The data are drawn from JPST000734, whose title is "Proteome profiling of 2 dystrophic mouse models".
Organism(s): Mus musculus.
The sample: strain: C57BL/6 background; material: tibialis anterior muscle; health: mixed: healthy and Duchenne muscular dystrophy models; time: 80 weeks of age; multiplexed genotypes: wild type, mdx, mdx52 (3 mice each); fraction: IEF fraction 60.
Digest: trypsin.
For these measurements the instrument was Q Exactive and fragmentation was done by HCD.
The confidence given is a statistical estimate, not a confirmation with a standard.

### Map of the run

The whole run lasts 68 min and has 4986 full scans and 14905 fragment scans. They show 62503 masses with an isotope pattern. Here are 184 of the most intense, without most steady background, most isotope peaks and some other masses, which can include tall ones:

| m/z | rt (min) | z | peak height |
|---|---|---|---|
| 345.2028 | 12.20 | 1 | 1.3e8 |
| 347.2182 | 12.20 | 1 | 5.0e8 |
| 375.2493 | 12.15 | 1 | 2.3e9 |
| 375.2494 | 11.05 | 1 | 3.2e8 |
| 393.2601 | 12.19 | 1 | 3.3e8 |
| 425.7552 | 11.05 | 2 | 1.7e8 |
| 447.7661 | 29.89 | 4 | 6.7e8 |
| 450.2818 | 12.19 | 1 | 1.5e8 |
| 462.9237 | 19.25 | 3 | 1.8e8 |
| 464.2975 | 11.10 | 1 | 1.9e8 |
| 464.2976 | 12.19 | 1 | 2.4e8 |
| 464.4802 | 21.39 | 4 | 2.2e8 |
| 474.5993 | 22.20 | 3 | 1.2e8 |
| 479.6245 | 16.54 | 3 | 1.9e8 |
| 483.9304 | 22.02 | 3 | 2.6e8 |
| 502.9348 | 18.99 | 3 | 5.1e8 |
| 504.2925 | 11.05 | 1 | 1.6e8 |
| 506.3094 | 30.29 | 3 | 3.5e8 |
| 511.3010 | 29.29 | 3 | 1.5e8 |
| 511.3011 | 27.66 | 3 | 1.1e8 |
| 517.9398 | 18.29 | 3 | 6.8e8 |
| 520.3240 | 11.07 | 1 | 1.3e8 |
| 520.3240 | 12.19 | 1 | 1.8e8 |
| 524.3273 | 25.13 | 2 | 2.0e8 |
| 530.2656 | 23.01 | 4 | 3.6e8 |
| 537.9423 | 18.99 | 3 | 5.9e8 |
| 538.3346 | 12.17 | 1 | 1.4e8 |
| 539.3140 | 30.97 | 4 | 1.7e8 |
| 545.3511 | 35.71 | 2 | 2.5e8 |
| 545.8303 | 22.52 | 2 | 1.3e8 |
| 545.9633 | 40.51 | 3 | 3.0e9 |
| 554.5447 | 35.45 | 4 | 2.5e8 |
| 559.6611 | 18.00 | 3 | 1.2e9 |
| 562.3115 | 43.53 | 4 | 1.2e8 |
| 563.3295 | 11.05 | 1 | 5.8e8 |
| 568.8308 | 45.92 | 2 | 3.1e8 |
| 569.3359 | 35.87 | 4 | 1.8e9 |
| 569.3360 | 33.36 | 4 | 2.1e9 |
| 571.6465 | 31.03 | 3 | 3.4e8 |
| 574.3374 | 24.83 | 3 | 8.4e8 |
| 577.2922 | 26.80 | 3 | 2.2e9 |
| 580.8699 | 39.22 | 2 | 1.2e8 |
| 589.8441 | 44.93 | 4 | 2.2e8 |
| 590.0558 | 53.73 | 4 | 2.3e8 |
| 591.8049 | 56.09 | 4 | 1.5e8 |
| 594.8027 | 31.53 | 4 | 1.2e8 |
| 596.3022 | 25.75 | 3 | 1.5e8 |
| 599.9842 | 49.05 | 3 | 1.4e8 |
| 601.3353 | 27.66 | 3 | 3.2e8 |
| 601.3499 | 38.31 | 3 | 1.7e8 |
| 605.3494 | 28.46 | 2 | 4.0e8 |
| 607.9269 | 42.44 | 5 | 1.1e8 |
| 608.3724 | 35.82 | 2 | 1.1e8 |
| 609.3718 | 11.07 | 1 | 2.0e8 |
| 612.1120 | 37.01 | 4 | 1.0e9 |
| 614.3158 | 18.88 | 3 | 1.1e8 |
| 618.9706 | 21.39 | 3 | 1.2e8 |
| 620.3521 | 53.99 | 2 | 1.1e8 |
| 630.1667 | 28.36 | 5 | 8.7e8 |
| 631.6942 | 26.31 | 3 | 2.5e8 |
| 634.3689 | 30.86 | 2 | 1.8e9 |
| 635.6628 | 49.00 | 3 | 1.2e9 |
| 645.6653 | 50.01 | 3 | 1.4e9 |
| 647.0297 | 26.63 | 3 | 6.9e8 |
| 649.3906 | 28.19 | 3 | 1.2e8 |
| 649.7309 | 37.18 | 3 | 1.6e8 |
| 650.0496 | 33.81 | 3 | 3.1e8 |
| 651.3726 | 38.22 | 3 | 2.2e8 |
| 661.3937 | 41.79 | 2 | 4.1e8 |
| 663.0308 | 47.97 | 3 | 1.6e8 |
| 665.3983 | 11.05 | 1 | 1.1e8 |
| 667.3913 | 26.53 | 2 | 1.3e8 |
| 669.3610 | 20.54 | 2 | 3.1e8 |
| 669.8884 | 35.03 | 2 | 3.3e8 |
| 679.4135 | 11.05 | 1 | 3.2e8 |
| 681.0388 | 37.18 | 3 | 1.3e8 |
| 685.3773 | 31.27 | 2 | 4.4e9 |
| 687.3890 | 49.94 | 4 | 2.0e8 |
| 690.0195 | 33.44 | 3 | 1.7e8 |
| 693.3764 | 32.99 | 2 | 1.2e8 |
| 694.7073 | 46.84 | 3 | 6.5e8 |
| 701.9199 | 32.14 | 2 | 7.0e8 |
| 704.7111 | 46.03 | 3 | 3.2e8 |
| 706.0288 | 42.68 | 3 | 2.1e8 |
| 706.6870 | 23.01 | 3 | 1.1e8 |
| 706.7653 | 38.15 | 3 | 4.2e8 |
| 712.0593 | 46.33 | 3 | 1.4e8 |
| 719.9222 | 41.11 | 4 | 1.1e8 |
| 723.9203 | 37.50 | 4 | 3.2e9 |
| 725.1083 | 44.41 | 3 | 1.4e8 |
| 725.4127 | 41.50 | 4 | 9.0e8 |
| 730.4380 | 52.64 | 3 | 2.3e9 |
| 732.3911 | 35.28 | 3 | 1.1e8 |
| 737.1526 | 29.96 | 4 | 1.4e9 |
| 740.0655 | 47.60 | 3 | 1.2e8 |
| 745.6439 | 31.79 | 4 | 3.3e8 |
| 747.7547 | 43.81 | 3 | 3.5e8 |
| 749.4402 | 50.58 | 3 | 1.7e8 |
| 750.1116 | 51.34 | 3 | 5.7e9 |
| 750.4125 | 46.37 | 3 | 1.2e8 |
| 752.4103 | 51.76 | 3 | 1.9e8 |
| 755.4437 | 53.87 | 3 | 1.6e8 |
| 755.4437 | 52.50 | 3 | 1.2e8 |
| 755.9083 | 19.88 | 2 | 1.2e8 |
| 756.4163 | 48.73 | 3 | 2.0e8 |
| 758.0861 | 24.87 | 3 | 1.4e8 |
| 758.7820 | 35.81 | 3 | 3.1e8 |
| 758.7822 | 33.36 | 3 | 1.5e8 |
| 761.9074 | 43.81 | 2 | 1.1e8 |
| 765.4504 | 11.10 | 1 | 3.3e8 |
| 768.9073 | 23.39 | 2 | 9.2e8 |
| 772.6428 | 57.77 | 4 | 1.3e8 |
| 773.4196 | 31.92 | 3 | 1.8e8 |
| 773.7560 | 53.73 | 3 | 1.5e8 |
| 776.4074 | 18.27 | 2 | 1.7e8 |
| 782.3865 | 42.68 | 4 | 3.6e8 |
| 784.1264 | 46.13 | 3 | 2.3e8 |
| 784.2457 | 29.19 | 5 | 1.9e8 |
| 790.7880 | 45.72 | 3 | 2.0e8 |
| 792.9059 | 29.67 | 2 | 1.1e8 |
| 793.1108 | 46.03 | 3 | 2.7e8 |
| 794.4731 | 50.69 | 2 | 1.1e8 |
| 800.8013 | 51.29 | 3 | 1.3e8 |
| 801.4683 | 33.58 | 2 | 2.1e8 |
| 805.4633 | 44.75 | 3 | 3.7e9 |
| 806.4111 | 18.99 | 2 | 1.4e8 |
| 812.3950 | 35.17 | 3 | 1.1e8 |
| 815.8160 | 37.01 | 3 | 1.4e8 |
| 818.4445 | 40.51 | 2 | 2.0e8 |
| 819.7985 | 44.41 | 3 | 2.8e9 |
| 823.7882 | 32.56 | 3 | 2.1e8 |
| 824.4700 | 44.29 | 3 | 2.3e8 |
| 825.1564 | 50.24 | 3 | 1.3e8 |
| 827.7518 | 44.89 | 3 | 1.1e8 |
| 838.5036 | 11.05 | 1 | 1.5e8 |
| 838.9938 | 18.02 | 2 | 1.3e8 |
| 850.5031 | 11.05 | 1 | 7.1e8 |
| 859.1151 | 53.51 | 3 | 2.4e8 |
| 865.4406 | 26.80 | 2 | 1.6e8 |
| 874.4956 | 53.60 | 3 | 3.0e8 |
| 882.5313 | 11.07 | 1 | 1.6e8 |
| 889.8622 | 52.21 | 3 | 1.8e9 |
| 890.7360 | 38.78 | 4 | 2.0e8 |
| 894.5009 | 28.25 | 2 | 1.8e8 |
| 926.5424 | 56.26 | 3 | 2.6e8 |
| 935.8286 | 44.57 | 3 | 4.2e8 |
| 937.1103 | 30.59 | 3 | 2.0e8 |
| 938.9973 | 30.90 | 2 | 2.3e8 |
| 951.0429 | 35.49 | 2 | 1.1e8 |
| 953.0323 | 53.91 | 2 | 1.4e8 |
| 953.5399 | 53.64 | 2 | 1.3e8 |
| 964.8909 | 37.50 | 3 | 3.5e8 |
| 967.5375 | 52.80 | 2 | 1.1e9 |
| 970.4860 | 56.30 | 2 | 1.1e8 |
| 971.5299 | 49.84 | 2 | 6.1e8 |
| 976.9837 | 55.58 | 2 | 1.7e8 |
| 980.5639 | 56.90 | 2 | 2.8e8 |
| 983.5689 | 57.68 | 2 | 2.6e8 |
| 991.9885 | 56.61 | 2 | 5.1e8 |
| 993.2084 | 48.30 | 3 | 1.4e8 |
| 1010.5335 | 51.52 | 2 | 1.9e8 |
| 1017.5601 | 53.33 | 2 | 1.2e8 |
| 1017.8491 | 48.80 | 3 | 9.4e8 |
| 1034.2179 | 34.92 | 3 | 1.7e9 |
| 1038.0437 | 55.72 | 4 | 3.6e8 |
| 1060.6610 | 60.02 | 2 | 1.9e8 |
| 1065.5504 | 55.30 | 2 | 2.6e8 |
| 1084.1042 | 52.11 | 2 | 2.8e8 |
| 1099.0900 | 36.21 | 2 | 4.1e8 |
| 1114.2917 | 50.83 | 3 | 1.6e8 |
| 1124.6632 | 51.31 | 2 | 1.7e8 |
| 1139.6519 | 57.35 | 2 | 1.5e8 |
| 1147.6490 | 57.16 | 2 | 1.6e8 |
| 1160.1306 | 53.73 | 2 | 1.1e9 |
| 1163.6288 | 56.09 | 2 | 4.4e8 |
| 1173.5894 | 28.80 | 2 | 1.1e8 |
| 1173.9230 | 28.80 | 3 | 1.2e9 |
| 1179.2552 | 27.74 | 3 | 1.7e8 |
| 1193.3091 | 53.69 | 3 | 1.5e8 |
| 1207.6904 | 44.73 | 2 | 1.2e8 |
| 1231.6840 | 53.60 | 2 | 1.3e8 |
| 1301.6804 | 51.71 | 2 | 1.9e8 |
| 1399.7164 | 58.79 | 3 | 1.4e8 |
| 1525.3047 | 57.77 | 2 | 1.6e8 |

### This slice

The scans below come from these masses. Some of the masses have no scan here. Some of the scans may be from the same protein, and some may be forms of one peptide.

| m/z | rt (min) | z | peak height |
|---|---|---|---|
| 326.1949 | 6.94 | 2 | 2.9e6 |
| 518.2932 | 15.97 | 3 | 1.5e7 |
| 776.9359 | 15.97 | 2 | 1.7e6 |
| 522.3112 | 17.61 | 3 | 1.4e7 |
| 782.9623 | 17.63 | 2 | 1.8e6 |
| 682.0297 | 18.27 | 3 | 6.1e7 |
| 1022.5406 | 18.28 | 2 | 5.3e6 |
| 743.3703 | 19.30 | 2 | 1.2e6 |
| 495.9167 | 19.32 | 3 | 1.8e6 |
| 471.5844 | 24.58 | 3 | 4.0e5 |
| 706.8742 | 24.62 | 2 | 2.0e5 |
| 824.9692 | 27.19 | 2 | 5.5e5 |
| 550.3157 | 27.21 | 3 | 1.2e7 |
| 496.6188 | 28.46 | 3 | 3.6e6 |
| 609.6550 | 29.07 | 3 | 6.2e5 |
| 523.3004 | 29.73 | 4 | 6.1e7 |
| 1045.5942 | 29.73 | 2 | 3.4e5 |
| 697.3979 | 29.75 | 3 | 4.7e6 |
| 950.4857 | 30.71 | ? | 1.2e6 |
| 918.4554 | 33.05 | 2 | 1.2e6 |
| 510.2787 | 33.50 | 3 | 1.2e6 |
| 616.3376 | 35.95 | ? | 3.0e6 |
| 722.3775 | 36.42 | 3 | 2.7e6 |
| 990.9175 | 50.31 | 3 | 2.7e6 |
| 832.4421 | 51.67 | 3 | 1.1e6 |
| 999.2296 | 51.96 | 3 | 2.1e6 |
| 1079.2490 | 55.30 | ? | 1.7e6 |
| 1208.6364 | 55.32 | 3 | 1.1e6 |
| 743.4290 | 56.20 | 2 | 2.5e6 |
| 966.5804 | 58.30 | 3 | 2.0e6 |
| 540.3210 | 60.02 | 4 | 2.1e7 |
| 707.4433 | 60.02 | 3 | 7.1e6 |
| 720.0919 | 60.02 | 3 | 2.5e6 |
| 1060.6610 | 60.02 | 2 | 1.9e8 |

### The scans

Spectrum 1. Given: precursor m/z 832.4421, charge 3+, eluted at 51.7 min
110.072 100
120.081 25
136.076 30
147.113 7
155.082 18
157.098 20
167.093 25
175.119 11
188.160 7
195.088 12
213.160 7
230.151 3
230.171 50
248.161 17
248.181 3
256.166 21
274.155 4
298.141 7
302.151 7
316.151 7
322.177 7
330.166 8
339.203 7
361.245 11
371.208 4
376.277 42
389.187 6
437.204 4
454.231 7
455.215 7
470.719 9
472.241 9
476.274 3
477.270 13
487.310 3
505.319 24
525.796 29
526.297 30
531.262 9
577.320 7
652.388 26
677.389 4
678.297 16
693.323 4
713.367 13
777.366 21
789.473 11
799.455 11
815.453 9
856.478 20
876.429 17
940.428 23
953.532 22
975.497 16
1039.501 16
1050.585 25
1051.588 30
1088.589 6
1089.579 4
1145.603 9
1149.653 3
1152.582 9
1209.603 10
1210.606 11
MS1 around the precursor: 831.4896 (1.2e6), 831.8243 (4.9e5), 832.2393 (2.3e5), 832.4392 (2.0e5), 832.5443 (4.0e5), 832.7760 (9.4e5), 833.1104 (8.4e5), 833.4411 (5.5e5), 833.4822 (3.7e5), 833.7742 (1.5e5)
Interpreted peaks: 376.277 y1 +K(tmt), 505.319 y2 +E, 652.388 y3 +F, 799.455 y4 +F, 856.478 y5 +G, 953.532 y6 +P, 477.270 y6 2+, 1050.585 y7 +P, 525.796 y7 2+, 1149.653 y8 +V, 531.262 b3 +(tmt)-DGE, 678.297 b4 +M(ox), 777.366 b5 +V, 940.428 b6 +Y, 1039.501 b7 +V, 1152.582 b8 +I, 1209.603 b9 +G, 487.310 y2-H2O, 713.367 b5-CH4SO, 876.429 b6-CH4SO, 975.497 b7-CH4SO, 1088.589 b8-CH4SO, 1145.603 b9-CH4SO, 155.082 internal PG, 167.093 internal GH-CO, 195.088 internal GH, 213.160 internal VI, 302.151 internal PGF, 110.072 immonium H, 120.081 immonium F, 136.076 immonium Y, 230.171 tag ion, 526.297 y7 2+ isotope, 1051.588 y7 isotope, 1210.606 b9 isotope
Proposed peptide: (tmt)-DGEM(ox)VYVIGHVPPGFFEK(tmt) 0.99

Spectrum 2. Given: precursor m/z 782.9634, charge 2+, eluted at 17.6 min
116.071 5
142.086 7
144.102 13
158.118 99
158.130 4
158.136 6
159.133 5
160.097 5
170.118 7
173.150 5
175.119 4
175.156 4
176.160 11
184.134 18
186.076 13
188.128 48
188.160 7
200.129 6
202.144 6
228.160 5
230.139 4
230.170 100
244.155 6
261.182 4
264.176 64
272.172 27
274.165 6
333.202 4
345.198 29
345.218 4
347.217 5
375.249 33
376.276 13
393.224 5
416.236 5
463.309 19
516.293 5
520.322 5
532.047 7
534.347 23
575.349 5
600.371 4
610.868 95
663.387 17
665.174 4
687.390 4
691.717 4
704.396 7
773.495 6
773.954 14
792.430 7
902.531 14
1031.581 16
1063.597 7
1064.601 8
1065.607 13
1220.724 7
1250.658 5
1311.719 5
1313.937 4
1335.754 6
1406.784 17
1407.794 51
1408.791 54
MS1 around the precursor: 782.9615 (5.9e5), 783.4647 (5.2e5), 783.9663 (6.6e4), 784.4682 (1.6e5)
Interpreted peaks: 376.276 y1 +K(tmt), 463.309 y2 +S, 534.347 y3 +A, 663.387 y4 +E, 792.430 y5 +E, 575.349 y6 2+ +K(tmt), 1220.724 y7 +A, 610.868 y7 2+, 345.198 b1 +(tmt)-D, 416.236 b2 +A, 773.495 b3 +K(tmt), 902.531 b4 +E, 1031.581 b5 +E, 516.293 b5 2+, 773.954 parent-H2O 2+, 687.390 internal AK(tmt)EE, 230.170 tag ion
Proposed peptide: (tmt)-DAK(tmt)EEASK(tmt) 0.99

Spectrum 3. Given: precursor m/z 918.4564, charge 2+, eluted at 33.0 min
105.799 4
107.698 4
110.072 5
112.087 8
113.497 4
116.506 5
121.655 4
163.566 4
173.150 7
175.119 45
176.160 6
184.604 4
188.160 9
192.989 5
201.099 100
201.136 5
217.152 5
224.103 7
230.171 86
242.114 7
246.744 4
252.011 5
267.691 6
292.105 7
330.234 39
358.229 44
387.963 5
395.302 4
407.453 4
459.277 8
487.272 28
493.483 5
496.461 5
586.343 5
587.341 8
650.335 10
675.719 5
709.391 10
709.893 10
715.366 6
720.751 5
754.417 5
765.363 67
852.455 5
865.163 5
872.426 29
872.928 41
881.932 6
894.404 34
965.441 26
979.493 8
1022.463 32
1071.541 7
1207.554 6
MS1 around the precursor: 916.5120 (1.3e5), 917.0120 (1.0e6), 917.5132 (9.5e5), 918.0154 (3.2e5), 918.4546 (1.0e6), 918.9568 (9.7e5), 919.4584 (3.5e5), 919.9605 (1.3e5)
Interpreted peaks: none
Proposed peptide: none found

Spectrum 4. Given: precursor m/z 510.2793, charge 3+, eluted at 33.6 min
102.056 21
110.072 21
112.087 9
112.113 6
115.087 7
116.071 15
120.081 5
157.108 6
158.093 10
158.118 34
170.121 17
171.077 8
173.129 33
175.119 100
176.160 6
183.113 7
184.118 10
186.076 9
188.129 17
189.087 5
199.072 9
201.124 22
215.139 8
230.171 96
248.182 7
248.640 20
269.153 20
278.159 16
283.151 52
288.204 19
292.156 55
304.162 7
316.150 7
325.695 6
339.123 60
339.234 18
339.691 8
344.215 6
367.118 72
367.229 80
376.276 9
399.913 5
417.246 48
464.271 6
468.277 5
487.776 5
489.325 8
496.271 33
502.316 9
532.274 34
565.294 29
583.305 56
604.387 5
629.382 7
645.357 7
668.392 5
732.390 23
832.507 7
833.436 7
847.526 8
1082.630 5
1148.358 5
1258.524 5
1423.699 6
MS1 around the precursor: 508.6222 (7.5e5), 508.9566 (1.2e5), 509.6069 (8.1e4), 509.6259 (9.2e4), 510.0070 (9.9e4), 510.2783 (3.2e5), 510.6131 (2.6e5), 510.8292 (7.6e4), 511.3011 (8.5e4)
Interpreted peaks: 175.119 y1 +R, 304.162 y2 +E, 417.246 y3 +L, 532.274 y4 +N(deam), 645.357 y5 +L, 732.390 y6 +S, 833.436 y7 +T, 367.229 b1 +(tmt)-H, 184.118 b1 2+, 496.271 b2 +E, 248.640 b2 2+, 583.305 b3 +S, 292.156 b3 2+, 157.108 y1-H2O, 158.093 y1-NH3, 565.294 b3-H2O, 283.151 b3-H2O 2+, 339.691 b4-H2O 2+, 339.234 a1, 468.277 a2, 171.077 internal TS-H2O, 173.129 internal SL-CO, 183.113 internal SL-H2O, 189.087 internal TS, 201.124 internal SL, 215.139 internal LT, 316.150 internal SLN(deam), 102.056 immonium E, 110.072 immonium H, 112.087 immonium R-NH3, 230.171 tag ion
Proposed peptide: (tmt)-HESLTSLN(deam)LER 0.99

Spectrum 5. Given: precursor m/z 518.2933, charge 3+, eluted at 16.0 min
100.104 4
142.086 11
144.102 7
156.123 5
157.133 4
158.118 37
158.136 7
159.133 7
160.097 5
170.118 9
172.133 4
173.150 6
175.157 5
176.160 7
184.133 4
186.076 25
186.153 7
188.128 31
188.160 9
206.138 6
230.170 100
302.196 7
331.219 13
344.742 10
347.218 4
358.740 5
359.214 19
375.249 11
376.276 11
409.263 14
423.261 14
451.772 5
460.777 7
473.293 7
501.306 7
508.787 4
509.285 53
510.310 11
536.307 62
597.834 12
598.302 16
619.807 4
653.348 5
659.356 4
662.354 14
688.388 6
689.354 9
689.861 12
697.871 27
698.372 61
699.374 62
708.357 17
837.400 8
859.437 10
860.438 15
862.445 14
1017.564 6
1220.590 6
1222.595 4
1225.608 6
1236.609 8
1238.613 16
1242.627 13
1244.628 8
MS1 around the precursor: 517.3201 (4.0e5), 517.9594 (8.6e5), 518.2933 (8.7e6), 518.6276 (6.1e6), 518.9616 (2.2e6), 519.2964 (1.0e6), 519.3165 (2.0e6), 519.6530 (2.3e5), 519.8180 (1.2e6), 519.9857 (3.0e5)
Interpreted peaks: 376.276 y1 +K(tmt), 536.307 y2 +C(cam), 708.357 y4 +GD, 837.400 y5 +E, 597.834 y6 2+ +K(tmt), 359.214 b1 +(tmt)-E, 358.740 b2 2+ +K(tmt), 423.261 b3 2+ +E, 451.772 b4 2+ +G, 1017.564 b5 +D, 509.285 b5 2+, 331.219 a1, 659.356 internal K(tmt)EGD, 230.170 tag ion
Proposed peptide: (tmt)-EK(tmt)EGDC(cam)K(tmt) 0.99

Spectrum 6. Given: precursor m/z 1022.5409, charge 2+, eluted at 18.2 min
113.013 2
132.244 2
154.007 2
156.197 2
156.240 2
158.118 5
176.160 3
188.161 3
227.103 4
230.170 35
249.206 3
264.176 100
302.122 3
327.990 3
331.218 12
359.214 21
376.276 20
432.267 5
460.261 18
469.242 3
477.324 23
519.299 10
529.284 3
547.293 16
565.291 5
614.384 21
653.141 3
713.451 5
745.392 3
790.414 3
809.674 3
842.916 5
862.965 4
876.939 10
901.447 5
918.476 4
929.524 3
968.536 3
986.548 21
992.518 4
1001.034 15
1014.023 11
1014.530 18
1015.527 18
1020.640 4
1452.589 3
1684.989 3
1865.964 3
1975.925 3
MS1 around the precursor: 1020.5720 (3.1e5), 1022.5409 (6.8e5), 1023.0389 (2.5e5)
Interpreted peaks: 376.276 y1 +K(tmt), 477.324 y2 +T, 614.384 y3 +H, 713.451 y4 +V, 929.524 y6 +SE, 986.548 y7 +G, 359.214 b1 +(tmt)-E, 460.261 b2 +T, 547.293 b3 +S, 968.536 y7-H2O, 529.284 b3-H2O, 331.218 a1, 432.267 a2, 519.299 a3, 1014.023 parent-NH3 2+, 230.170 tag ion, 1014.530 parent-NH3 2+ isotope
Proposed peptide: (tmt)-ETSPEQ(deam)RGSEVHTK(tmt) 0.85; (tmt)-ETSPEQRGSEVHTK(tmt) at M+1 0.05
Either deamidation, or the instrument picked a heavier isotope.

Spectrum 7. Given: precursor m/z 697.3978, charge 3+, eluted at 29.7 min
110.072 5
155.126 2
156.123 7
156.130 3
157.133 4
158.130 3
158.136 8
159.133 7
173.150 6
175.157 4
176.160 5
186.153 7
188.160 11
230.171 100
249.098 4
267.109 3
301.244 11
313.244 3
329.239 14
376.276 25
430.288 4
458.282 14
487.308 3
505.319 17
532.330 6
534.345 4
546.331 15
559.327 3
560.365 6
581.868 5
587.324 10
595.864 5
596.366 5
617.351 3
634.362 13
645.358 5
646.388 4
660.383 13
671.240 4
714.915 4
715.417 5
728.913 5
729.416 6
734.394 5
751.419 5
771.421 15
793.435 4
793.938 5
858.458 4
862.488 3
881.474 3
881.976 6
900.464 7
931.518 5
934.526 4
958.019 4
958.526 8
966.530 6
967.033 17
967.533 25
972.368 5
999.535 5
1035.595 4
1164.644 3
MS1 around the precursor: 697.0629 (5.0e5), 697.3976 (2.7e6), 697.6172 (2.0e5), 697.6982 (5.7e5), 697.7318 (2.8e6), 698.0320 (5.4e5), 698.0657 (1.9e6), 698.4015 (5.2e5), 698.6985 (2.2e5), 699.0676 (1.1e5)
Interpreted peaks: 376.276 y1 +K(tmt), 505.319 y2 +E, 634.362 y3 +E, 771.421 y4 +H, 900.464 y5 +E, 999.535 y6 +V, 881.474 y10 2+, 329.239 b1 +(tmt)-V, 458.282 b2 +E, 587.324 b3 +E, 734.394 b4 +F, 546.331 b5 2+ +K(tmt), 595.864 b6 2+ +V, 660.383 b7 2+ +E, 728.913 b8 2+ +H, 793.435 b9 2+ +E, 487.308 y2-H2O, 301.244 a1, 430.288 a2, 559.327 a3, 110.072 immonium H, 230.171 tag ion, 596.366 b6 2+ isotope, 729.416 b8 2+ isotope, 793.938 b9 2+ isotope, 881.976 y10 2+ isotope
Proposed peptide: (tmt)-VEEFK(tmt)VEHEEK(tmt) 0.99

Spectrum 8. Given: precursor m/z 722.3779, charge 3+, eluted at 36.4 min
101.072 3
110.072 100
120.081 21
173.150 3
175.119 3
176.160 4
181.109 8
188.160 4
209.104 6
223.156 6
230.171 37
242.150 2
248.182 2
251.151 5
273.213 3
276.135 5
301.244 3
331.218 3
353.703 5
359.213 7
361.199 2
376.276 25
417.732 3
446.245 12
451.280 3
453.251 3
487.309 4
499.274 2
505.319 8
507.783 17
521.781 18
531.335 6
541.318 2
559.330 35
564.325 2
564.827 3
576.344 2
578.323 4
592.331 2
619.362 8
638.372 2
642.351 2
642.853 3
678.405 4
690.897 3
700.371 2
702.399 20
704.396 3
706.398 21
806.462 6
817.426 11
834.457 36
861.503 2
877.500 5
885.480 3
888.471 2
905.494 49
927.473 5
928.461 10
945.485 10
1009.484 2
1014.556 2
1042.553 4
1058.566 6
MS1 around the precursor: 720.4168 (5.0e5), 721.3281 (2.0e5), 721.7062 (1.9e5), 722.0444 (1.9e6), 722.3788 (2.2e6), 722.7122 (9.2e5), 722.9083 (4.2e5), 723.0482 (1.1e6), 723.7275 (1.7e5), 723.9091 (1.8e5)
Interpreted peaks: 376.276 y1 +K(tmt), 505.319 y2 +E, 619.362 y3 +N, 1009.484 y6 +QDM(ox), 359.213 b1 +(tmt)-E, 446.245 b2 +S, 559.330 b3 +L, 706.398 b4 +F, 834.457 b5 +Q, 905.494 b6 +A, 1042.553 b7 +H, 521.781 b7 2+, 578.323 b8 2+ +I, 642.351 b9 2+ +Q, 487.309 y2-H2O, 702.399 y4-CH4SO, 945.485 y6-CH4SO, 1058.566 y7-CH4SO, 541.318 b3-H2O, 817.426 b5-NH3, 888.471 b6-NH3, 331.218 a1, 531.335 a3, 678.405 a4, 806.462 a5, 877.500 a6, 1014.556 a7, 181.109 internal AH-CO, 209.104 internal AH, 223.156 internal HI-CO, 242.150 internal IQ, 251.151 internal HI, 276.135 internal FQ, 101.072 immonium Q, 110.072 immonium H, 120.081 immonium F, 230.171 tag ion, 642.853 b9 2+ isotope
Proposed peptide: (tmt)-ESLFQAHIQDM(ox)NEK(tmt) at M+1 0.99

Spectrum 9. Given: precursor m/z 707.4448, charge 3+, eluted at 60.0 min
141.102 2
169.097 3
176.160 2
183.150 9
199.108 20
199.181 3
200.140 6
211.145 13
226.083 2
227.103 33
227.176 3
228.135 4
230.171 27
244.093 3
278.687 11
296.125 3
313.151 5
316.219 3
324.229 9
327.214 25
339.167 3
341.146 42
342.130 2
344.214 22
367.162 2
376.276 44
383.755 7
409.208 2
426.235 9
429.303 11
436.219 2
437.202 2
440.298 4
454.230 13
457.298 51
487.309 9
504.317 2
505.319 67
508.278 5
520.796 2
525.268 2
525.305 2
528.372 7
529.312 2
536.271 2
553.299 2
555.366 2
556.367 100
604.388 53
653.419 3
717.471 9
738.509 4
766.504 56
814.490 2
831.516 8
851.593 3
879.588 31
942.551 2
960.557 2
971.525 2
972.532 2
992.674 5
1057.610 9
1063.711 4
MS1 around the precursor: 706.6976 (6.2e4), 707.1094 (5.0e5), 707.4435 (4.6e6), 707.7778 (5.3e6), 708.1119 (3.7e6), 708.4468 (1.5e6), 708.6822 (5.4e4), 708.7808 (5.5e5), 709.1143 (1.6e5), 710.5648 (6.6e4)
Interpreted peaks: 376.276 y1 +K(tmt), 505.319 y2 +E, 604.388 y3 +V, 717.471 y4 +L, 831.516 y5 +N, 960.557 y6 +E, 1057.610 y7 +P, 529.312 y7 2+, 344.214 b1 +(tmt)-N, 457.298 b2 +L, 556.367 b3 +V, 653.419 b4 +P, 766.504 b5 +L, 879.588 b6 +L, 992.674 b7 +L, 1063.711 b8 +A, 487.309 y2-H2O, 814.490 y5-NH3, 942.551 y6-H2O, 520.796 y7-NH3 2+, 316.219 a1, 429.303 a2, 528.372 a3, 738.509 a5, 851.593 a6, 141.102 internal AP-CO, 169.097 internal AP, 183.150 internal PL-CO, 199.108 internal PE-CO, 199.181 internal LL-CO, 200.140 internal NL-CO, 211.145 internal PL, 226.083 internal EN-H2O, 227.103 internal PE, 227.176 internal LL, 228.135 internal NL, 244.093 internal EN, 324.229 internal PLL, 341.146 internal PEN, 454.230 internal PENL, 553.299 internal PENLV, 230.171 tag ion
Proposed peptide: (tmt)-NLVPLLLAPENLVEK(tmt) 0.99

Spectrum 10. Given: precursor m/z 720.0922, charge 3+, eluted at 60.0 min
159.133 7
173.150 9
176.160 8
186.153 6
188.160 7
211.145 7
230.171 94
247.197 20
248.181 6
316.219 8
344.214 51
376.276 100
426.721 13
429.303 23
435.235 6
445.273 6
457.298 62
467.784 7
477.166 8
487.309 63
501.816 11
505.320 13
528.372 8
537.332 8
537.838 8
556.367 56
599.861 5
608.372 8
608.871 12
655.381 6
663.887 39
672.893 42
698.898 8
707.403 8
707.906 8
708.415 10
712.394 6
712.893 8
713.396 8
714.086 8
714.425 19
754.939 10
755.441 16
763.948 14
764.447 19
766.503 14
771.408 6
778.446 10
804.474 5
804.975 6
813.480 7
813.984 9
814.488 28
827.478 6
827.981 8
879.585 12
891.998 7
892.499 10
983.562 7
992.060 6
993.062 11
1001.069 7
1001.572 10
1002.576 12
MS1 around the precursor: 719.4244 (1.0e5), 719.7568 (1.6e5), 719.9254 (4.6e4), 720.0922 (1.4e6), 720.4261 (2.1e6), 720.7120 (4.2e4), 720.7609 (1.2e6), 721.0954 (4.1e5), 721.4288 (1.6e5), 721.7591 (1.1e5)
Against scan 9, this peptide measures about 37.94 Da heavier. Shared peaks include that scan's b1, b2, b3, b5, b6, y1 and y2.
Interpreted peaks: 376.276 y1 +K(tmt), 505.320 y2 +E, 344.214 b1 +(tmt)-N, 457.298 b2 +L, 556.367 b3 +V, 766.503 b5 +PL, 879.585 b6 +L, 487.309 y2-H2O, 814.488 y5-NH3, 316.219 a1, 429.303 a2, 528.372 a3, 714.086 parent-H2O 3+, 211.145 internal PL, 230.171 tag ion, 714.425 parent-H2O 3+ isotope
Proposed peptide: (tmt)-NLVPLLLAPENLVEK(tmt) with a calcium ion in place of two protons (+37.947 Da); the site is not settled 0.90

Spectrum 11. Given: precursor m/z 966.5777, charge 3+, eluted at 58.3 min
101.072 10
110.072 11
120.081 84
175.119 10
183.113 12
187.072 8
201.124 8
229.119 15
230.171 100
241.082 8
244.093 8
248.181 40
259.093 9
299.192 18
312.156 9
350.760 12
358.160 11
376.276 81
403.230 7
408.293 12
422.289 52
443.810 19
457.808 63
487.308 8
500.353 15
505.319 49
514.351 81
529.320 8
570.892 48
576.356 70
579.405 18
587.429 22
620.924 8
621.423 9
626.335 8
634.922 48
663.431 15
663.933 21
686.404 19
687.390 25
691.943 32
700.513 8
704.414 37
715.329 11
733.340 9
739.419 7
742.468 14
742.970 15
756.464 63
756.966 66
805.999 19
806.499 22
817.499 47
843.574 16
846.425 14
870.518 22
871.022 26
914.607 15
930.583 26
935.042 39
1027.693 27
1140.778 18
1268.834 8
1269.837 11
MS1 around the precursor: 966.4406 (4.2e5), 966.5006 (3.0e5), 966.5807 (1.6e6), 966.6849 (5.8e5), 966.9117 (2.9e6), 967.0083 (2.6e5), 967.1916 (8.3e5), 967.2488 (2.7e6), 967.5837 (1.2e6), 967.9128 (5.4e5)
Interpreted peaks: 376.276 y1 +K(tmt), 505.319 y2 +E, 576.356 y3 +A, 704.414 y4 +Q, 817.499 y5 +L, 930.583 y6 +I, 587.429 b1 +(tmt)-K(tmt), 700.513 b2 +L, 350.760 b2 2+, 843.574 b3 +E(me), 422.289 b3 2+, 914.607 b4 +A, 457.808 b4 2+, 1027.693 b5 +L, 514.351 b5 2+, 1140.778 b6 +L, 570.892 b6 2+, 1268.834 b7 +Q, 634.922 b7 2+, 663.431 b8 2+ +G, 691.943 b9 2+ +G, 756.464 b10 2+ +E, 805.999 b11 2+ +V, 870.518 b12 2+ +E, 935.042 b13 2+ +E, 487.308 y2-H2O, 686.404 y4-H2O, 687.390 y4-NH3, 187.072 internal GE, 201.124 internal EV-CO, 229.119 internal EV, 241.082 internal EE-H2O, 244.093 internal GGE, 259.093 internal EE, 358.160 internal EVE, 101.072 immonium Q, 230.171 tag ion, 663.933 b8 2+ isotope, 756.966 b10 2+ isotope, 806.499 b11 2+ isotope, 871.022 b12 2+ isotope, 1269.837 b7 isotope
Proposed peptide: (tmt)-K(tmt)LE(me)ALLQGGEVEEVILQAEK(tmt) 0.90

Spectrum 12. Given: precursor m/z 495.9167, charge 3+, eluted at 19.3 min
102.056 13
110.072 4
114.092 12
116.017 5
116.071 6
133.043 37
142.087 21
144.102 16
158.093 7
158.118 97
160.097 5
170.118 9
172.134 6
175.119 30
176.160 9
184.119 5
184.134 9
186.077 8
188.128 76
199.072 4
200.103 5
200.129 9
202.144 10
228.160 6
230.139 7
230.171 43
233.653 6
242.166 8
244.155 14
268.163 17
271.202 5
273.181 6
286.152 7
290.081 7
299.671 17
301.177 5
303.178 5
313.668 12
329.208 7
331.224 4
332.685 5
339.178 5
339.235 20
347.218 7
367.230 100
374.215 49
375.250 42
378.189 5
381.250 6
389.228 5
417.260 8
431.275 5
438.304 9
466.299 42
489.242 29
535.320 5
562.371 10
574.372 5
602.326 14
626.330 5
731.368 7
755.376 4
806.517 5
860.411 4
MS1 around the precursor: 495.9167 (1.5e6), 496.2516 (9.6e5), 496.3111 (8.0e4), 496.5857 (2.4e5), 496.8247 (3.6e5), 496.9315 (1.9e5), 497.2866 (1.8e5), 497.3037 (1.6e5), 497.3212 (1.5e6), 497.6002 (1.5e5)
Interpreted peaks: 175.119 y1 +R, 303.178 y2 +Q, 374.215 y3 +A, 489.242 y4 +D, 602.326 y5 +L, 731.368 y6 +E, 860.411 y7 +E, 367.230 b1 +(tmt)-H, 184.119 b1 2+, 466.299 b2 +V, 233.653 b2 2+, 626.330 b3 +C(cam), 313.668 b3 2+, 755.376 b4 +E, 378.189 b4 2+, 158.093 y1-NH3, 286.152 y2-NH3, 339.235 a1, 438.304 a2, 102.056 immonium E, 110.072 immonium H, 133.043 immonium C(cam), 230.171 tag ion
Proposed peptide: (tmt)-HVC(cam)EELDAQR 0.99

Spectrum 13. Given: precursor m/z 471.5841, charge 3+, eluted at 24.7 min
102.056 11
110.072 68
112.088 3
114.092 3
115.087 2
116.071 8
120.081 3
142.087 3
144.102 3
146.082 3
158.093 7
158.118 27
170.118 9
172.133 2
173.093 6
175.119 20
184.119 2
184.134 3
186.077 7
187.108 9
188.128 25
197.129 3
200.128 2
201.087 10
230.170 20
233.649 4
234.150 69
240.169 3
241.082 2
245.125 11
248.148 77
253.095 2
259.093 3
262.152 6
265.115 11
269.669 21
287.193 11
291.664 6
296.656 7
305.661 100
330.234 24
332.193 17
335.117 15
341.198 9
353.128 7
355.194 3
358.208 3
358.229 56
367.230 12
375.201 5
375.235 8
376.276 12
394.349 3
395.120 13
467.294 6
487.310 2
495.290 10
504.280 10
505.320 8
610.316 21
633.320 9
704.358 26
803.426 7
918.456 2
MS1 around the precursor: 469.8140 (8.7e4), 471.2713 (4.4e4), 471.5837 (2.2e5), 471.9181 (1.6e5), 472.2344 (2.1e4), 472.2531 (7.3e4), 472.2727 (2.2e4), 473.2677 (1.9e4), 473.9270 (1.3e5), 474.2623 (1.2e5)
Interpreted peaks: 175.119 y1 +R, 262.152 y2 +S, 375.235 y3 +L, 504.280 y4 +E, 633.320 y5 +E, 704.358 y6 +A, 803.426 y7 +V, 918.456 y8 +D, 287.193 b1 +(tmt)-G, 358.229 b2 +A, 495.290 b3 +H, 248.148 b3 2+, 610.316 b4 +D, 305.661 b4 2+, 355.194 b5 2+ +V, 158.093 y1-NH3, 245.125 y2-NH3, 358.208 y3-NH3, 296.656 b4-H2O 2+, 330.234 a2, 467.294 a3, 173.093 internal AE-CO, 201.087 internal AE, 241.082 internal EE-H2O, 253.095 internal HD, 259.093 internal EE, 102.056 immonium E, 110.072 immonium H, 112.088 immonium R-NH3, 230.170 tag ion
Proposed peptide: (tmt)-GAHDVAEELSR 0.99

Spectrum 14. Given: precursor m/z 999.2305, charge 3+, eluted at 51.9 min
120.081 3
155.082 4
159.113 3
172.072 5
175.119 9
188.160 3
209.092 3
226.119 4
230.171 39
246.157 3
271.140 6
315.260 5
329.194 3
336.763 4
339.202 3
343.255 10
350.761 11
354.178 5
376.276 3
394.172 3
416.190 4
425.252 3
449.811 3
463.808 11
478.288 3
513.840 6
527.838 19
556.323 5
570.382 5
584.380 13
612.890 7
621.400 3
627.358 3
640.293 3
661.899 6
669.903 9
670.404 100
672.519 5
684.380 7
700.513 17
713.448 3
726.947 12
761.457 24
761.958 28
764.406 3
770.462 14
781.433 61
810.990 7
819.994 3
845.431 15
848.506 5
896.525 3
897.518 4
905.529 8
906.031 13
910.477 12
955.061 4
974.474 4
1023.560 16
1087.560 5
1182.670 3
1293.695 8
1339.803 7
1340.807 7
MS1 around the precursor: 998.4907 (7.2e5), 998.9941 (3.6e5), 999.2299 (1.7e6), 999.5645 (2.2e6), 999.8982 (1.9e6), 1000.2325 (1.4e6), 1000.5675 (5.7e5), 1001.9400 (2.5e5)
Interpreted peaks: 175.119 y1 +R, 246.157 y2 +A, 845.431 y9, 974.474 y10 +E, 1087.560 y11 +L, 343.255 b1 +(tmt)-L, 700.513 b2 +K(tmt), 350.761 b2 2+, 463.808 b4 2+ +PE, 527.838 b5 2+ +Q, 584.380 b6 2+ +L, 612.890 b7 2+ +G, 1339.803 b8 +D, 670.404 b8 2+, 726.947 b9 2+ +I, 770.462 b10 2+ +S, 819.994 b11 2+ +V, 848.506 b12 2+ +G, 905.529 b13 2+ +N, 955.061 b14 2+ +V, 329.194 y3-CH4SO, 556.323 y6-CH4SO, 627.358 y7-CH4SO, 684.380 y8-CH4SO, 781.433 y9-CH4SO, 910.477 y10-CH4SO, 1023.560 y11-CH4SO, 1293.695 y14-CH4SO, 761.457 b10-H2O 2+, 810.990 b11-H2O 2+, 896.525 b13-H2O 2+, 315.260 a1, 672.519 a2, 155.082 internal PG, 172.072 internal GN, 226.119 internal PGA, 271.140 internal VGN, 354.178 internal PGAGA, 640.293 internal PEQLGD, 230.171 tag ion, 761.958 b10-H2O 2+ isotope, 906.031 b13 2+ isotope, 1340.807 b8 isotope
Proposed peptide: (tmt)-LK(tmt)PEQLGDISVGNVLEPGAGAVM(ox)AR 0.98

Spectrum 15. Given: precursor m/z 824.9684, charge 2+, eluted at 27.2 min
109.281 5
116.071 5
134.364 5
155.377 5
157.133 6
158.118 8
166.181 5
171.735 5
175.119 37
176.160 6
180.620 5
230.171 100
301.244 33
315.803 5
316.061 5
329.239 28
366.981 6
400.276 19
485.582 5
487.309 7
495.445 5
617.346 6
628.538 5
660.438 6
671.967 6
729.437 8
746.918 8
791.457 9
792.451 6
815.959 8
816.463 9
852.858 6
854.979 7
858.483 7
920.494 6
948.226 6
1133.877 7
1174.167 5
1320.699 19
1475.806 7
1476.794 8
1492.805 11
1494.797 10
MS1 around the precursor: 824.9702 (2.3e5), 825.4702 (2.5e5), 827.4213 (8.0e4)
Interpreted peaks: 175.119 y1 +R, 791.457 y5, 920.494 y6 +E, 1320.699 y10, 329.239 b1 +(tmt)-V, 400.276 b2 +A, 487.309 b3 +S, 729.437 b5 +LE, 858.483 b6 +E, 301.244 a1, 815.959 parent-H2O 2+, 816.463 parent-NH3 2+, 617.346 internal SK(tmt)GD, 230.171 tag ion
Proposed peptide: (tmt)-VASLEESK(tmt)GDR 0.99

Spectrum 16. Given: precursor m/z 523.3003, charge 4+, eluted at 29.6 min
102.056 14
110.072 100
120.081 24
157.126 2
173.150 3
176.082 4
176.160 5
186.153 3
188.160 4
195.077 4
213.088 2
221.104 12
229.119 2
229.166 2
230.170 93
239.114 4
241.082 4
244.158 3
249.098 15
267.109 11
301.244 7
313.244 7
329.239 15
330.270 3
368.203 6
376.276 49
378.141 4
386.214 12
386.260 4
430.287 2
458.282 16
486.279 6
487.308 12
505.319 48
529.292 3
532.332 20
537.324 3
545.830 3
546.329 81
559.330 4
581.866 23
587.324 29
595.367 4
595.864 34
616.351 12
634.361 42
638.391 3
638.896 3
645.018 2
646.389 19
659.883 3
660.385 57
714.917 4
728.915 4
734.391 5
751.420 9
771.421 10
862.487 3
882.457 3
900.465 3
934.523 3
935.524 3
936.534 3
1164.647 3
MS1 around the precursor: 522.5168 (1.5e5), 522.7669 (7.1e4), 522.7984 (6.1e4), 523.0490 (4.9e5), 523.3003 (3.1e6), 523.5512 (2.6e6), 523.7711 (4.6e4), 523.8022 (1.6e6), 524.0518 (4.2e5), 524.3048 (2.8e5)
Same neutral mass as scan 7, at another charge and at about the same time. Recurring here: scan 7's b6 2+, b7 2+, b8 2+, y1, y2, y3, y4 and y5.
Interpreted peaks: 376.276 y1 +K(tmt), 505.319 y2 +E, 634.361 y3 +E, 771.421 y4 +H, 386.214 y4 2+, 900.465 y5 +E, 329.239 b1 +(tmt)-V, 458.282 b2 +E, 587.324 b3 +E, 734.391 b4 +F, 546.329 b5 2+ +K(tmt), 595.864 b6 2+ +V, 660.385 b7 2+ +E, 728.915 b8 2+ +H, 486.279 b8 3+, 529.292 b9 3+ +E, 487.308 y2-H2O, 244.158 y2-H2O 2+, 616.351 y3-H2O, 882.457 y5-H2O, 537.324 b5-H2O 2+, 301.244 a1, 430.287 a2, 559.330 a3, 229.119 internal VE, 239.114 internal EH-CO, 249.098 internal EH-H2O, 267.109 internal EH, 102.056 immonium E, 110.072 immonium H, 120.081 immonium F, 230.170 tag ion
Proposed peptide: (tmt)-VEEFK(tmt)VEHEEK(tmt) 0.99

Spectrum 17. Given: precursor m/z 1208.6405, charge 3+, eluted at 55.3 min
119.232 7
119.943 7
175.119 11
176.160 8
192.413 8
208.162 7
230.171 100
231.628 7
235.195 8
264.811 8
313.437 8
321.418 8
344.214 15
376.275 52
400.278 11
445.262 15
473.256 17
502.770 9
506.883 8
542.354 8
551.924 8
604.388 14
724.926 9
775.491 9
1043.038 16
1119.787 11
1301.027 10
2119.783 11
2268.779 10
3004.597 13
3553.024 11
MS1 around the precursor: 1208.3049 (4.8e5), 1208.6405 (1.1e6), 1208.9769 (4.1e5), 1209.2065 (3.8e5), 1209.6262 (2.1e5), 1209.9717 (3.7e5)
Interpreted peaks: none
Proposed peptide: unknown

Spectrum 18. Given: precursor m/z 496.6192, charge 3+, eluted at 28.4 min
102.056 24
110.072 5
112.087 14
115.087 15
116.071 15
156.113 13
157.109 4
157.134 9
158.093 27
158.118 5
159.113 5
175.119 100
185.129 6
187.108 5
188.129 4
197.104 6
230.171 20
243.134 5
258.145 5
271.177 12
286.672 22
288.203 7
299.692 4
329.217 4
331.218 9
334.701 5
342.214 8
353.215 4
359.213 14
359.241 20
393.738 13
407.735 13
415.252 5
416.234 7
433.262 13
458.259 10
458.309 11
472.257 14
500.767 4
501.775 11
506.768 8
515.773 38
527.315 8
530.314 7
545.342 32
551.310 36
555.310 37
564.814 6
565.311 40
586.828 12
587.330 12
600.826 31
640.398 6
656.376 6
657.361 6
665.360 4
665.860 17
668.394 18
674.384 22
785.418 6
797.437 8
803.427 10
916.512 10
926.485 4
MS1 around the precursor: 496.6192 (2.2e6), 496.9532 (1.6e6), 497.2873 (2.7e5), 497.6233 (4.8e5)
Interpreted peaks: 175.119 y1 +R, 288.203 y2 +L, 359.241 y3 +A, 458.309 y4 +V, 545.342 y5 +S, 674.384 y6 +E, 803.427 y7 +E, 916.512 y8 +L, 359.213 b1 +(tmt)-E, 416.234 b2 +G, 286.672 b3 2+ +R, 407.735 b5 2+ +LE, 472.257 b6 2+ +E, 515.773 b7 2+ +S, 565.311 b8 2+ +V, 600.826 b9 2+ +A, 657.361 b10 2+ +L, 157.109 y1-H2O, 158.093 y1-NH3, 271.177 y2-NH3, 342.214 y3-NH3, 656.376 y6-H2O, 785.418 y7-H2O, 555.310 b3-NH3, 668.394 b4-NH3, 334.701 b4-NH3 2+, 797.437 b5-NH3, 926.485 b6-NH3, 506.768 b7-H2O 2+, 331.218 a1, 157.134 internal AL-CO, 159.113 internal SV-CO, 185.129 internal AL, 187.108 internal SV, 243.134 internal LE, 258.145 internal SVA, 102.056 immonium E, 112.087 immonium R-NH3, 230.171 tag ion
Proposed peptide: (tmt)-EGRLEESVALR 0.99

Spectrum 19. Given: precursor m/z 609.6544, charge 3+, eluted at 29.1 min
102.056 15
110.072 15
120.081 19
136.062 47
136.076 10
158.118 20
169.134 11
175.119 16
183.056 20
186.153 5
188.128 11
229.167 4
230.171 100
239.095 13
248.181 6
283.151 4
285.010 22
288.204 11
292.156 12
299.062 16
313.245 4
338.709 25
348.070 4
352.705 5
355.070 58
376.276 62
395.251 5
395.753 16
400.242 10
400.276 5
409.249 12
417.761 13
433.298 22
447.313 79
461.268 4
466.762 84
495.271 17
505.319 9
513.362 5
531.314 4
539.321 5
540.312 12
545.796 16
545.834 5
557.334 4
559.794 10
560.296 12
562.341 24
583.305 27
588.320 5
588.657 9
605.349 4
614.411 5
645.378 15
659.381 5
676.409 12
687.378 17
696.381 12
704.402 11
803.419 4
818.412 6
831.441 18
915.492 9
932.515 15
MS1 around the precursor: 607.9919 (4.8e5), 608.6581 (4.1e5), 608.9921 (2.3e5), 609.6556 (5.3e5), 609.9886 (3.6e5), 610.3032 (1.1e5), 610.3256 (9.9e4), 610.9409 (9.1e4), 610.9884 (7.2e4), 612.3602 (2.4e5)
Interpreted peaks: 376.276 y1 +K(tmt), 447.313 y2 +A, 562.341 y3 +D, 557.334 b4, 704.402 b5 +F, 352.705 b5 2+, 409.249 b6 2+ +L, 932.515 b7 +D, 466.762 b7 2+, 495.271 b8 2+ +G, 559.794 b9 2+ +E, 645.378 y4-CH4SO, 831.441 y6-CH4SO, 539.321 b4-H2O, 540.312 b4-NH3, 687.378 b5-NH3, 400.242 b6-H2O 2+, 915.492 b7-NH3, 676.409 a5, 588.320 parent-CH4SO 3+, 102.056 immonium E, 120.081 immonium F, 230.171 tag ion, 560.296 b9 2+ isotope, 588.657 parent-CH4SO 3+ isotope
Proposed peptide: (tmt)-RGGGFLDGEM(ox)DAK(tmt) 0.99

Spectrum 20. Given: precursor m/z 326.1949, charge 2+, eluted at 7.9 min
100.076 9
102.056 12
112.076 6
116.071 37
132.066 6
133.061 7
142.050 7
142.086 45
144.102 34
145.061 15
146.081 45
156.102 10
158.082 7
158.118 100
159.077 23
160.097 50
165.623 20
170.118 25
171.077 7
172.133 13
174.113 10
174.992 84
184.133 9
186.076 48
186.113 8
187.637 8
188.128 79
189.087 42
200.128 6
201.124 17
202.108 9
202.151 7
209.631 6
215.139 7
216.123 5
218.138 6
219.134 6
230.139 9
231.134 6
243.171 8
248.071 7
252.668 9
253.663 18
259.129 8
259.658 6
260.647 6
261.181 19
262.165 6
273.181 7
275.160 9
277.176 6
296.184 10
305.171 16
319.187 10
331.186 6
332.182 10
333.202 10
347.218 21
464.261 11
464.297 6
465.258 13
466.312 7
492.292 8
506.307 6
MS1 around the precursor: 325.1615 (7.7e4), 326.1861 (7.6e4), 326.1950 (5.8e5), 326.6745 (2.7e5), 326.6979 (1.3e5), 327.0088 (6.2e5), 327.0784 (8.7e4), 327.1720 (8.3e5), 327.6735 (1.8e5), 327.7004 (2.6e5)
Interpreted peaks: none
Proposed peptide: no peptide assigned

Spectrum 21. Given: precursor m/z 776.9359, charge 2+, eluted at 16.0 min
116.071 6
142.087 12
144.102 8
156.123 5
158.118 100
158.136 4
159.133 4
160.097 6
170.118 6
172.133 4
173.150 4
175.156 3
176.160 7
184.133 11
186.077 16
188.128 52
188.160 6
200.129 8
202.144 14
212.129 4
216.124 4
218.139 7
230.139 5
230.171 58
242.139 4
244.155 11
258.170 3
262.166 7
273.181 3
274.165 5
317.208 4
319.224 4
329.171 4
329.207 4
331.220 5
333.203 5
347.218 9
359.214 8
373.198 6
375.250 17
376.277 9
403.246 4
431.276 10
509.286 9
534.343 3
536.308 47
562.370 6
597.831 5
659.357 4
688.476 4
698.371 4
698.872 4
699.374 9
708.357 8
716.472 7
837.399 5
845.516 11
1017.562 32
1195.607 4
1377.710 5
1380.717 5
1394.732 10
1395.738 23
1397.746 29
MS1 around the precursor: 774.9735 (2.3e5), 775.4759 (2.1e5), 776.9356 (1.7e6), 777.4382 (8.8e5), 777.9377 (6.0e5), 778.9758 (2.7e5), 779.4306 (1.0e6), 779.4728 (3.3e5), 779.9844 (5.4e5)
The same neutral mass as scan 5, at another charge and at about the same time. Shared peaks include that scan's b1, b5, b5 2+, y1, y2, y4, y5 and y6 2+.
Interpreted peaks: 376.277 y1 +K(tmt), 536.308 y2 +C(cam), 708.357 y4 +GD, 837.399 y5 +E, 597.831 y6 2+ +K(tmt), 359.214 b1 +(tmt)-E, 716.472 b2 +K(tmt), 845.516 b3 +E, 1017.562 b5 +GD, 509.286 b5 2+, 331.220 a1, 688.476 a2, 659.357 internal K(tmt)EGD, 230.171 tag ion
Proposed peptide: (tmt)-EK(tmt)EGDC(cam)K(tmt) 0.95

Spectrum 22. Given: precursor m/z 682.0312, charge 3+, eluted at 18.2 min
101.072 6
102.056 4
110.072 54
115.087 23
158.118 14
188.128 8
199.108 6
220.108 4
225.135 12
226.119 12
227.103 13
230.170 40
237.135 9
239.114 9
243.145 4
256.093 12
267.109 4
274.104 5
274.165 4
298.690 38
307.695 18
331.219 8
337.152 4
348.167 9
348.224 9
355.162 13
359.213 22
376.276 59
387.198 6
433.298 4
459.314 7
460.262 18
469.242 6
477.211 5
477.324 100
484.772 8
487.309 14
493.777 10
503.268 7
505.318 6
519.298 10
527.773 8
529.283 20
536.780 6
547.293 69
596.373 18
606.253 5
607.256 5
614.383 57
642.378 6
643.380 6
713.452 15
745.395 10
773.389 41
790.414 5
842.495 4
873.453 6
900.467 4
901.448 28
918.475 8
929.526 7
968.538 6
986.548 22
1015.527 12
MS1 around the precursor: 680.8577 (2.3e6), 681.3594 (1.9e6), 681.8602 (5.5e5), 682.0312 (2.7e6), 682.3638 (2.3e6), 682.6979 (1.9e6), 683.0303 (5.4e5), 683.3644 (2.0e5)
Same neutral mass as scan 6, at another charge and at about the same time. The peaks in common include scan 6's b2, b3, y1, y2, y3, y4, y6 and y7.
Interpreted peaks: 376.276 y1 +K(tmt), 477.324 y2 +T, 614.383 y3 +H, 307.695 y3 2+, 713.452 y4 +V, 842.495 y5 +E, 929.526 y6 +S, 986.548 y7 +G, 493.777 y7 2+, 359.213 b1 +(tmt)-E, 460.262 b2 +T, 547.293 b3 +S, 773.389 b5 +PE, 459.314 y2-H2O, 596.373 y3-H2O, 298.690 y3-H2O 2+, 348.224 y4-H2O 2+, 968.538 y7-H2O, 484.772 y7-H2O 2+, 529.283 b3-H2O, 331.219 a1, 519.298 a3, 745.395 a5, 199.108 internal PE-CO, 227.103 internal PE, 237.135 internal VH, 239.114 internal HT, 256.093 internal GSE-H2O, 274.104 internal GSE, 102.056 immonium E, 110.072 immonium H, 230.170 tag ion
Proposed peptide: (tmt)-ETSPEQ(deam)RGSEVHTK(tmt) 0.75; (tmt)-ETSPEQRGSEVHTK(tmt) at M+1 0.15
Either deamidation, or the instrument picked a heavier isotope.

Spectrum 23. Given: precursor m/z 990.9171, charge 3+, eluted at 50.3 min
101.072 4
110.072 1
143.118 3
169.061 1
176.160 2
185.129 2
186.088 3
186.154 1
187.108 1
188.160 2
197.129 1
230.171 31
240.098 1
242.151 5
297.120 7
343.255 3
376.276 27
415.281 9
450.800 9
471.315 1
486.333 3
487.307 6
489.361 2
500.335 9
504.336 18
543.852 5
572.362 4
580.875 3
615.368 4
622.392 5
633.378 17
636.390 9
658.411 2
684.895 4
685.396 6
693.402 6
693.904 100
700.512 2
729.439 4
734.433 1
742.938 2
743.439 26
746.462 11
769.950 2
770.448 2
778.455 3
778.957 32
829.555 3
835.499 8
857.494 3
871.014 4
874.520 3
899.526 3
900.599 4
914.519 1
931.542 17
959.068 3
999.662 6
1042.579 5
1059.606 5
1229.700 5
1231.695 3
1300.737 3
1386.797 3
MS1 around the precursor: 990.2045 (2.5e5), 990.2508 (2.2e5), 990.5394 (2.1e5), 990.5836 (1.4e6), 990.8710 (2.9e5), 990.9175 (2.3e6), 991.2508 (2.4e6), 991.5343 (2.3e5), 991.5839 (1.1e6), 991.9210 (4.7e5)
Interpreted peaks: 376.276 y1 +K(tmt), 504.336 y2 +Q, 633.378 y3 +E, 746.462 y4 +L, 874.520 y5 +Q, 931.542 y6 +G, 1059.606 y7 +Q, 1229.700 y9 +GL, 1300.737 y10 +A, 742.938 y12 2+ +AL, 343.255 b1 +(tmt)-L, 700.512 b2 +K(tmt), 829.555 b3 +E, 415.281 b3 2+, 900.599 b4 +A, 450.800 b4 2+, 999.662 b5 +V, 500.335 b5 2+, 543.852 b6 2+ +S, 572.362 b7 2+ +G, 636.390 b8 2+ +Q, 1386.797 b9 +D, 693.904 b9 2+, 743.439 b10 2+ +V, 778.957 b11 2+ +A, 835.499 b12 2+ +L, 871.014 b13 2+ +A, 899.526 b14 2+ +G, 487.307 y2-NH3, 615.368 y3-H2O, 729.439 y4-NH3, 857.494 y5-NH3, 914.519 y6-NH3, 1042.579 y7-NH3, 684.895 b9-H2O 2+, 685.396 b9-NH3 2+, 734.433 b10-H2O 2+, 769.950 b11-H2O 2+, 770.448 b11-NH3 2+, 185.129 internal AL, 186.088 internal GQ, 187.108 internal VS, 242.151 internal LQ, 101.072 immonium Q, 230.171 tag ion
Proposed peptide: (tmt)-LK(tmt)EAVSGQDVALAGLQGQLEQK(tmt) at M+1 0.99

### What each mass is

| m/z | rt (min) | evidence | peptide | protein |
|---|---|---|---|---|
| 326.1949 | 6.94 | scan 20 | unassigned | - |
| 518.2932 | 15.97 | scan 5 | (tmt)-EK(tmt)EGDC(cam)K(tmt) | Lama2 |
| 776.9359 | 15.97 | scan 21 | (tmt)-EK(tmt)EGDC(cam)K(tmt) | Lama2 |
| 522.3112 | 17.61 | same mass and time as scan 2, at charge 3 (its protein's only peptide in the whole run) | (tmt)-DAK(tmt)EEASK(tmt) | Fkbp5 (rests on one peptide) |
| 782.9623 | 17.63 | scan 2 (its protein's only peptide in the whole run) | (tmt)-DAK(tmt)EEASK(tmt) | Fkbp5 (rests on one peptide) |
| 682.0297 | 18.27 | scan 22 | (tmt)-ETSPEQ(deam)RGSEVHTK(tmt) (uncertain) | Des |
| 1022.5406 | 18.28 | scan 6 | (tmt)-ETSPEQ(deam)RGSEVHTK(tmt) | Des |
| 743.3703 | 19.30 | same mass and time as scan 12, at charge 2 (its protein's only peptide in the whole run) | (tmt)-HVC(cam)EELDAQR | Golga4 (rests on one peptide) |
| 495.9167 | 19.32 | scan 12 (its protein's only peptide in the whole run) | (tmt)-HVC(cam)EELDAQR | Golga4 (rests on one peptide) |
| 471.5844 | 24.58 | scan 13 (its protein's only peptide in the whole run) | (tmt)-GAHDVAEELSR | Txlnb (rests on one peptide) |
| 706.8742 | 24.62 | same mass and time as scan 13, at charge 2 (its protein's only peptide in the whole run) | (tmt)-GAHDVAEELSR | Txlnb (rests on one peptide) |
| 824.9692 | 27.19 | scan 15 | (tmt)-VASLEESK(tmt)GDR | Ckap4 |
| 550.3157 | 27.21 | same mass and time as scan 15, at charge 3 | (tmt)-VASLEESK(tmt)GDR | Ckap4 |
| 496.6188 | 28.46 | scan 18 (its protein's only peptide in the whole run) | (tmt)-EGRLEESVALR | Ppp3ca (rests on one peptide) |
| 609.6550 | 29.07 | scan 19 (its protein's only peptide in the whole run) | (tmt)-RGGGFLDGEM(ox)DAK(tmt) | Crtc2 (rests on one peptide) |
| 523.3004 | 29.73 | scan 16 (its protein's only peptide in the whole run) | (tmt)-VEEFK(tmt)VEHEEK(tmt) | Ttn (rests on one peptide) |
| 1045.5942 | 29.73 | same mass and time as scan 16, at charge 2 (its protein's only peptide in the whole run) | (tmt)-VEEFK(tmt)VEHEEK(tmt) | Ttn (rests on one peptide) |
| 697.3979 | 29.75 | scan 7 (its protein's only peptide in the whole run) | (tmt)-VEEFK(tmt)VEHEEK(tmt) | Ttn (rests on one peptide) |
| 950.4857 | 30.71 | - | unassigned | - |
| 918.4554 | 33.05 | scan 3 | unassigned | - |
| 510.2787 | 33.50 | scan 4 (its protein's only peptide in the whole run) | (tmt)-HESLTSLN(deam)LER | Fam162a (rests on one peptide) |
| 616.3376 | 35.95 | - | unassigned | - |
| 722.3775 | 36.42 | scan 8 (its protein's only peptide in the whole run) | (tmt)-ESLFQAHIQDM(ox)NEK(tmt) at M+1 | Golga4 (rests on one peptide) |
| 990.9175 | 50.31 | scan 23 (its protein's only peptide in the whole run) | (tmt)-LK(tmt)EAVSGQDVALAGLQGQLEQK(tmt) at M+1 | Golga4 (rests on one peptide) |
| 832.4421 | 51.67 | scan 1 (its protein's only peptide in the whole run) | (tmt)-DGEM(ox)VYVIGHVPPGFFEK(tmt) | Smpdl3b (rests on one peptide) |
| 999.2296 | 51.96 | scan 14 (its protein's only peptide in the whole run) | (tmt)-LK(tmt)PEQLGDISVGNVLEPGAGAVM(ox)AR | Acaa1a (rests on one peptide) |
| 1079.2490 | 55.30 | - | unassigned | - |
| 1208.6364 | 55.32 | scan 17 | unassigned | - |
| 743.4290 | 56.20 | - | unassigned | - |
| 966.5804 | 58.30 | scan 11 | (tmt)-K(tmt)LE(me)ALLQGGEVEEVILQAEK(tmt) | Ndufa5 |
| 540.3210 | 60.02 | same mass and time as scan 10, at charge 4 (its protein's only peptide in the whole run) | (tmt)-NLVPLLLAPENLVEK(tmt), carrying a calcium ion in place of two protons (+37.947 Da) at an undetermined site | Atl2 (rests on one peptide) |
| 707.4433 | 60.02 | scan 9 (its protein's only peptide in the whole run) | (tmt)-NLVPLLLAPENLVEK(tmt) | Atl2 (rests on one peptide) |
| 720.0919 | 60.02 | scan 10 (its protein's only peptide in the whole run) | (tmt)-NLVPLLLAPENLVEK(tmt) plus a calcium ion in place of two protons (+37.947 Da), site not determined | Atl2 (rests on one peptide) |
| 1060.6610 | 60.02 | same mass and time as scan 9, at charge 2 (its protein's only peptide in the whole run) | (tmt)-NLVPLLLAPENLVEK(tmt) | Atl2 (rests on one peptide) |

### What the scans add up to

- Scans 8, 12 and 23: 3 peptides of Golgin subfamily A member 4 (Golga4, Q91VW5). These scans cover residues 681-694, 871-880 and 1112-1133 of its 2238 residues.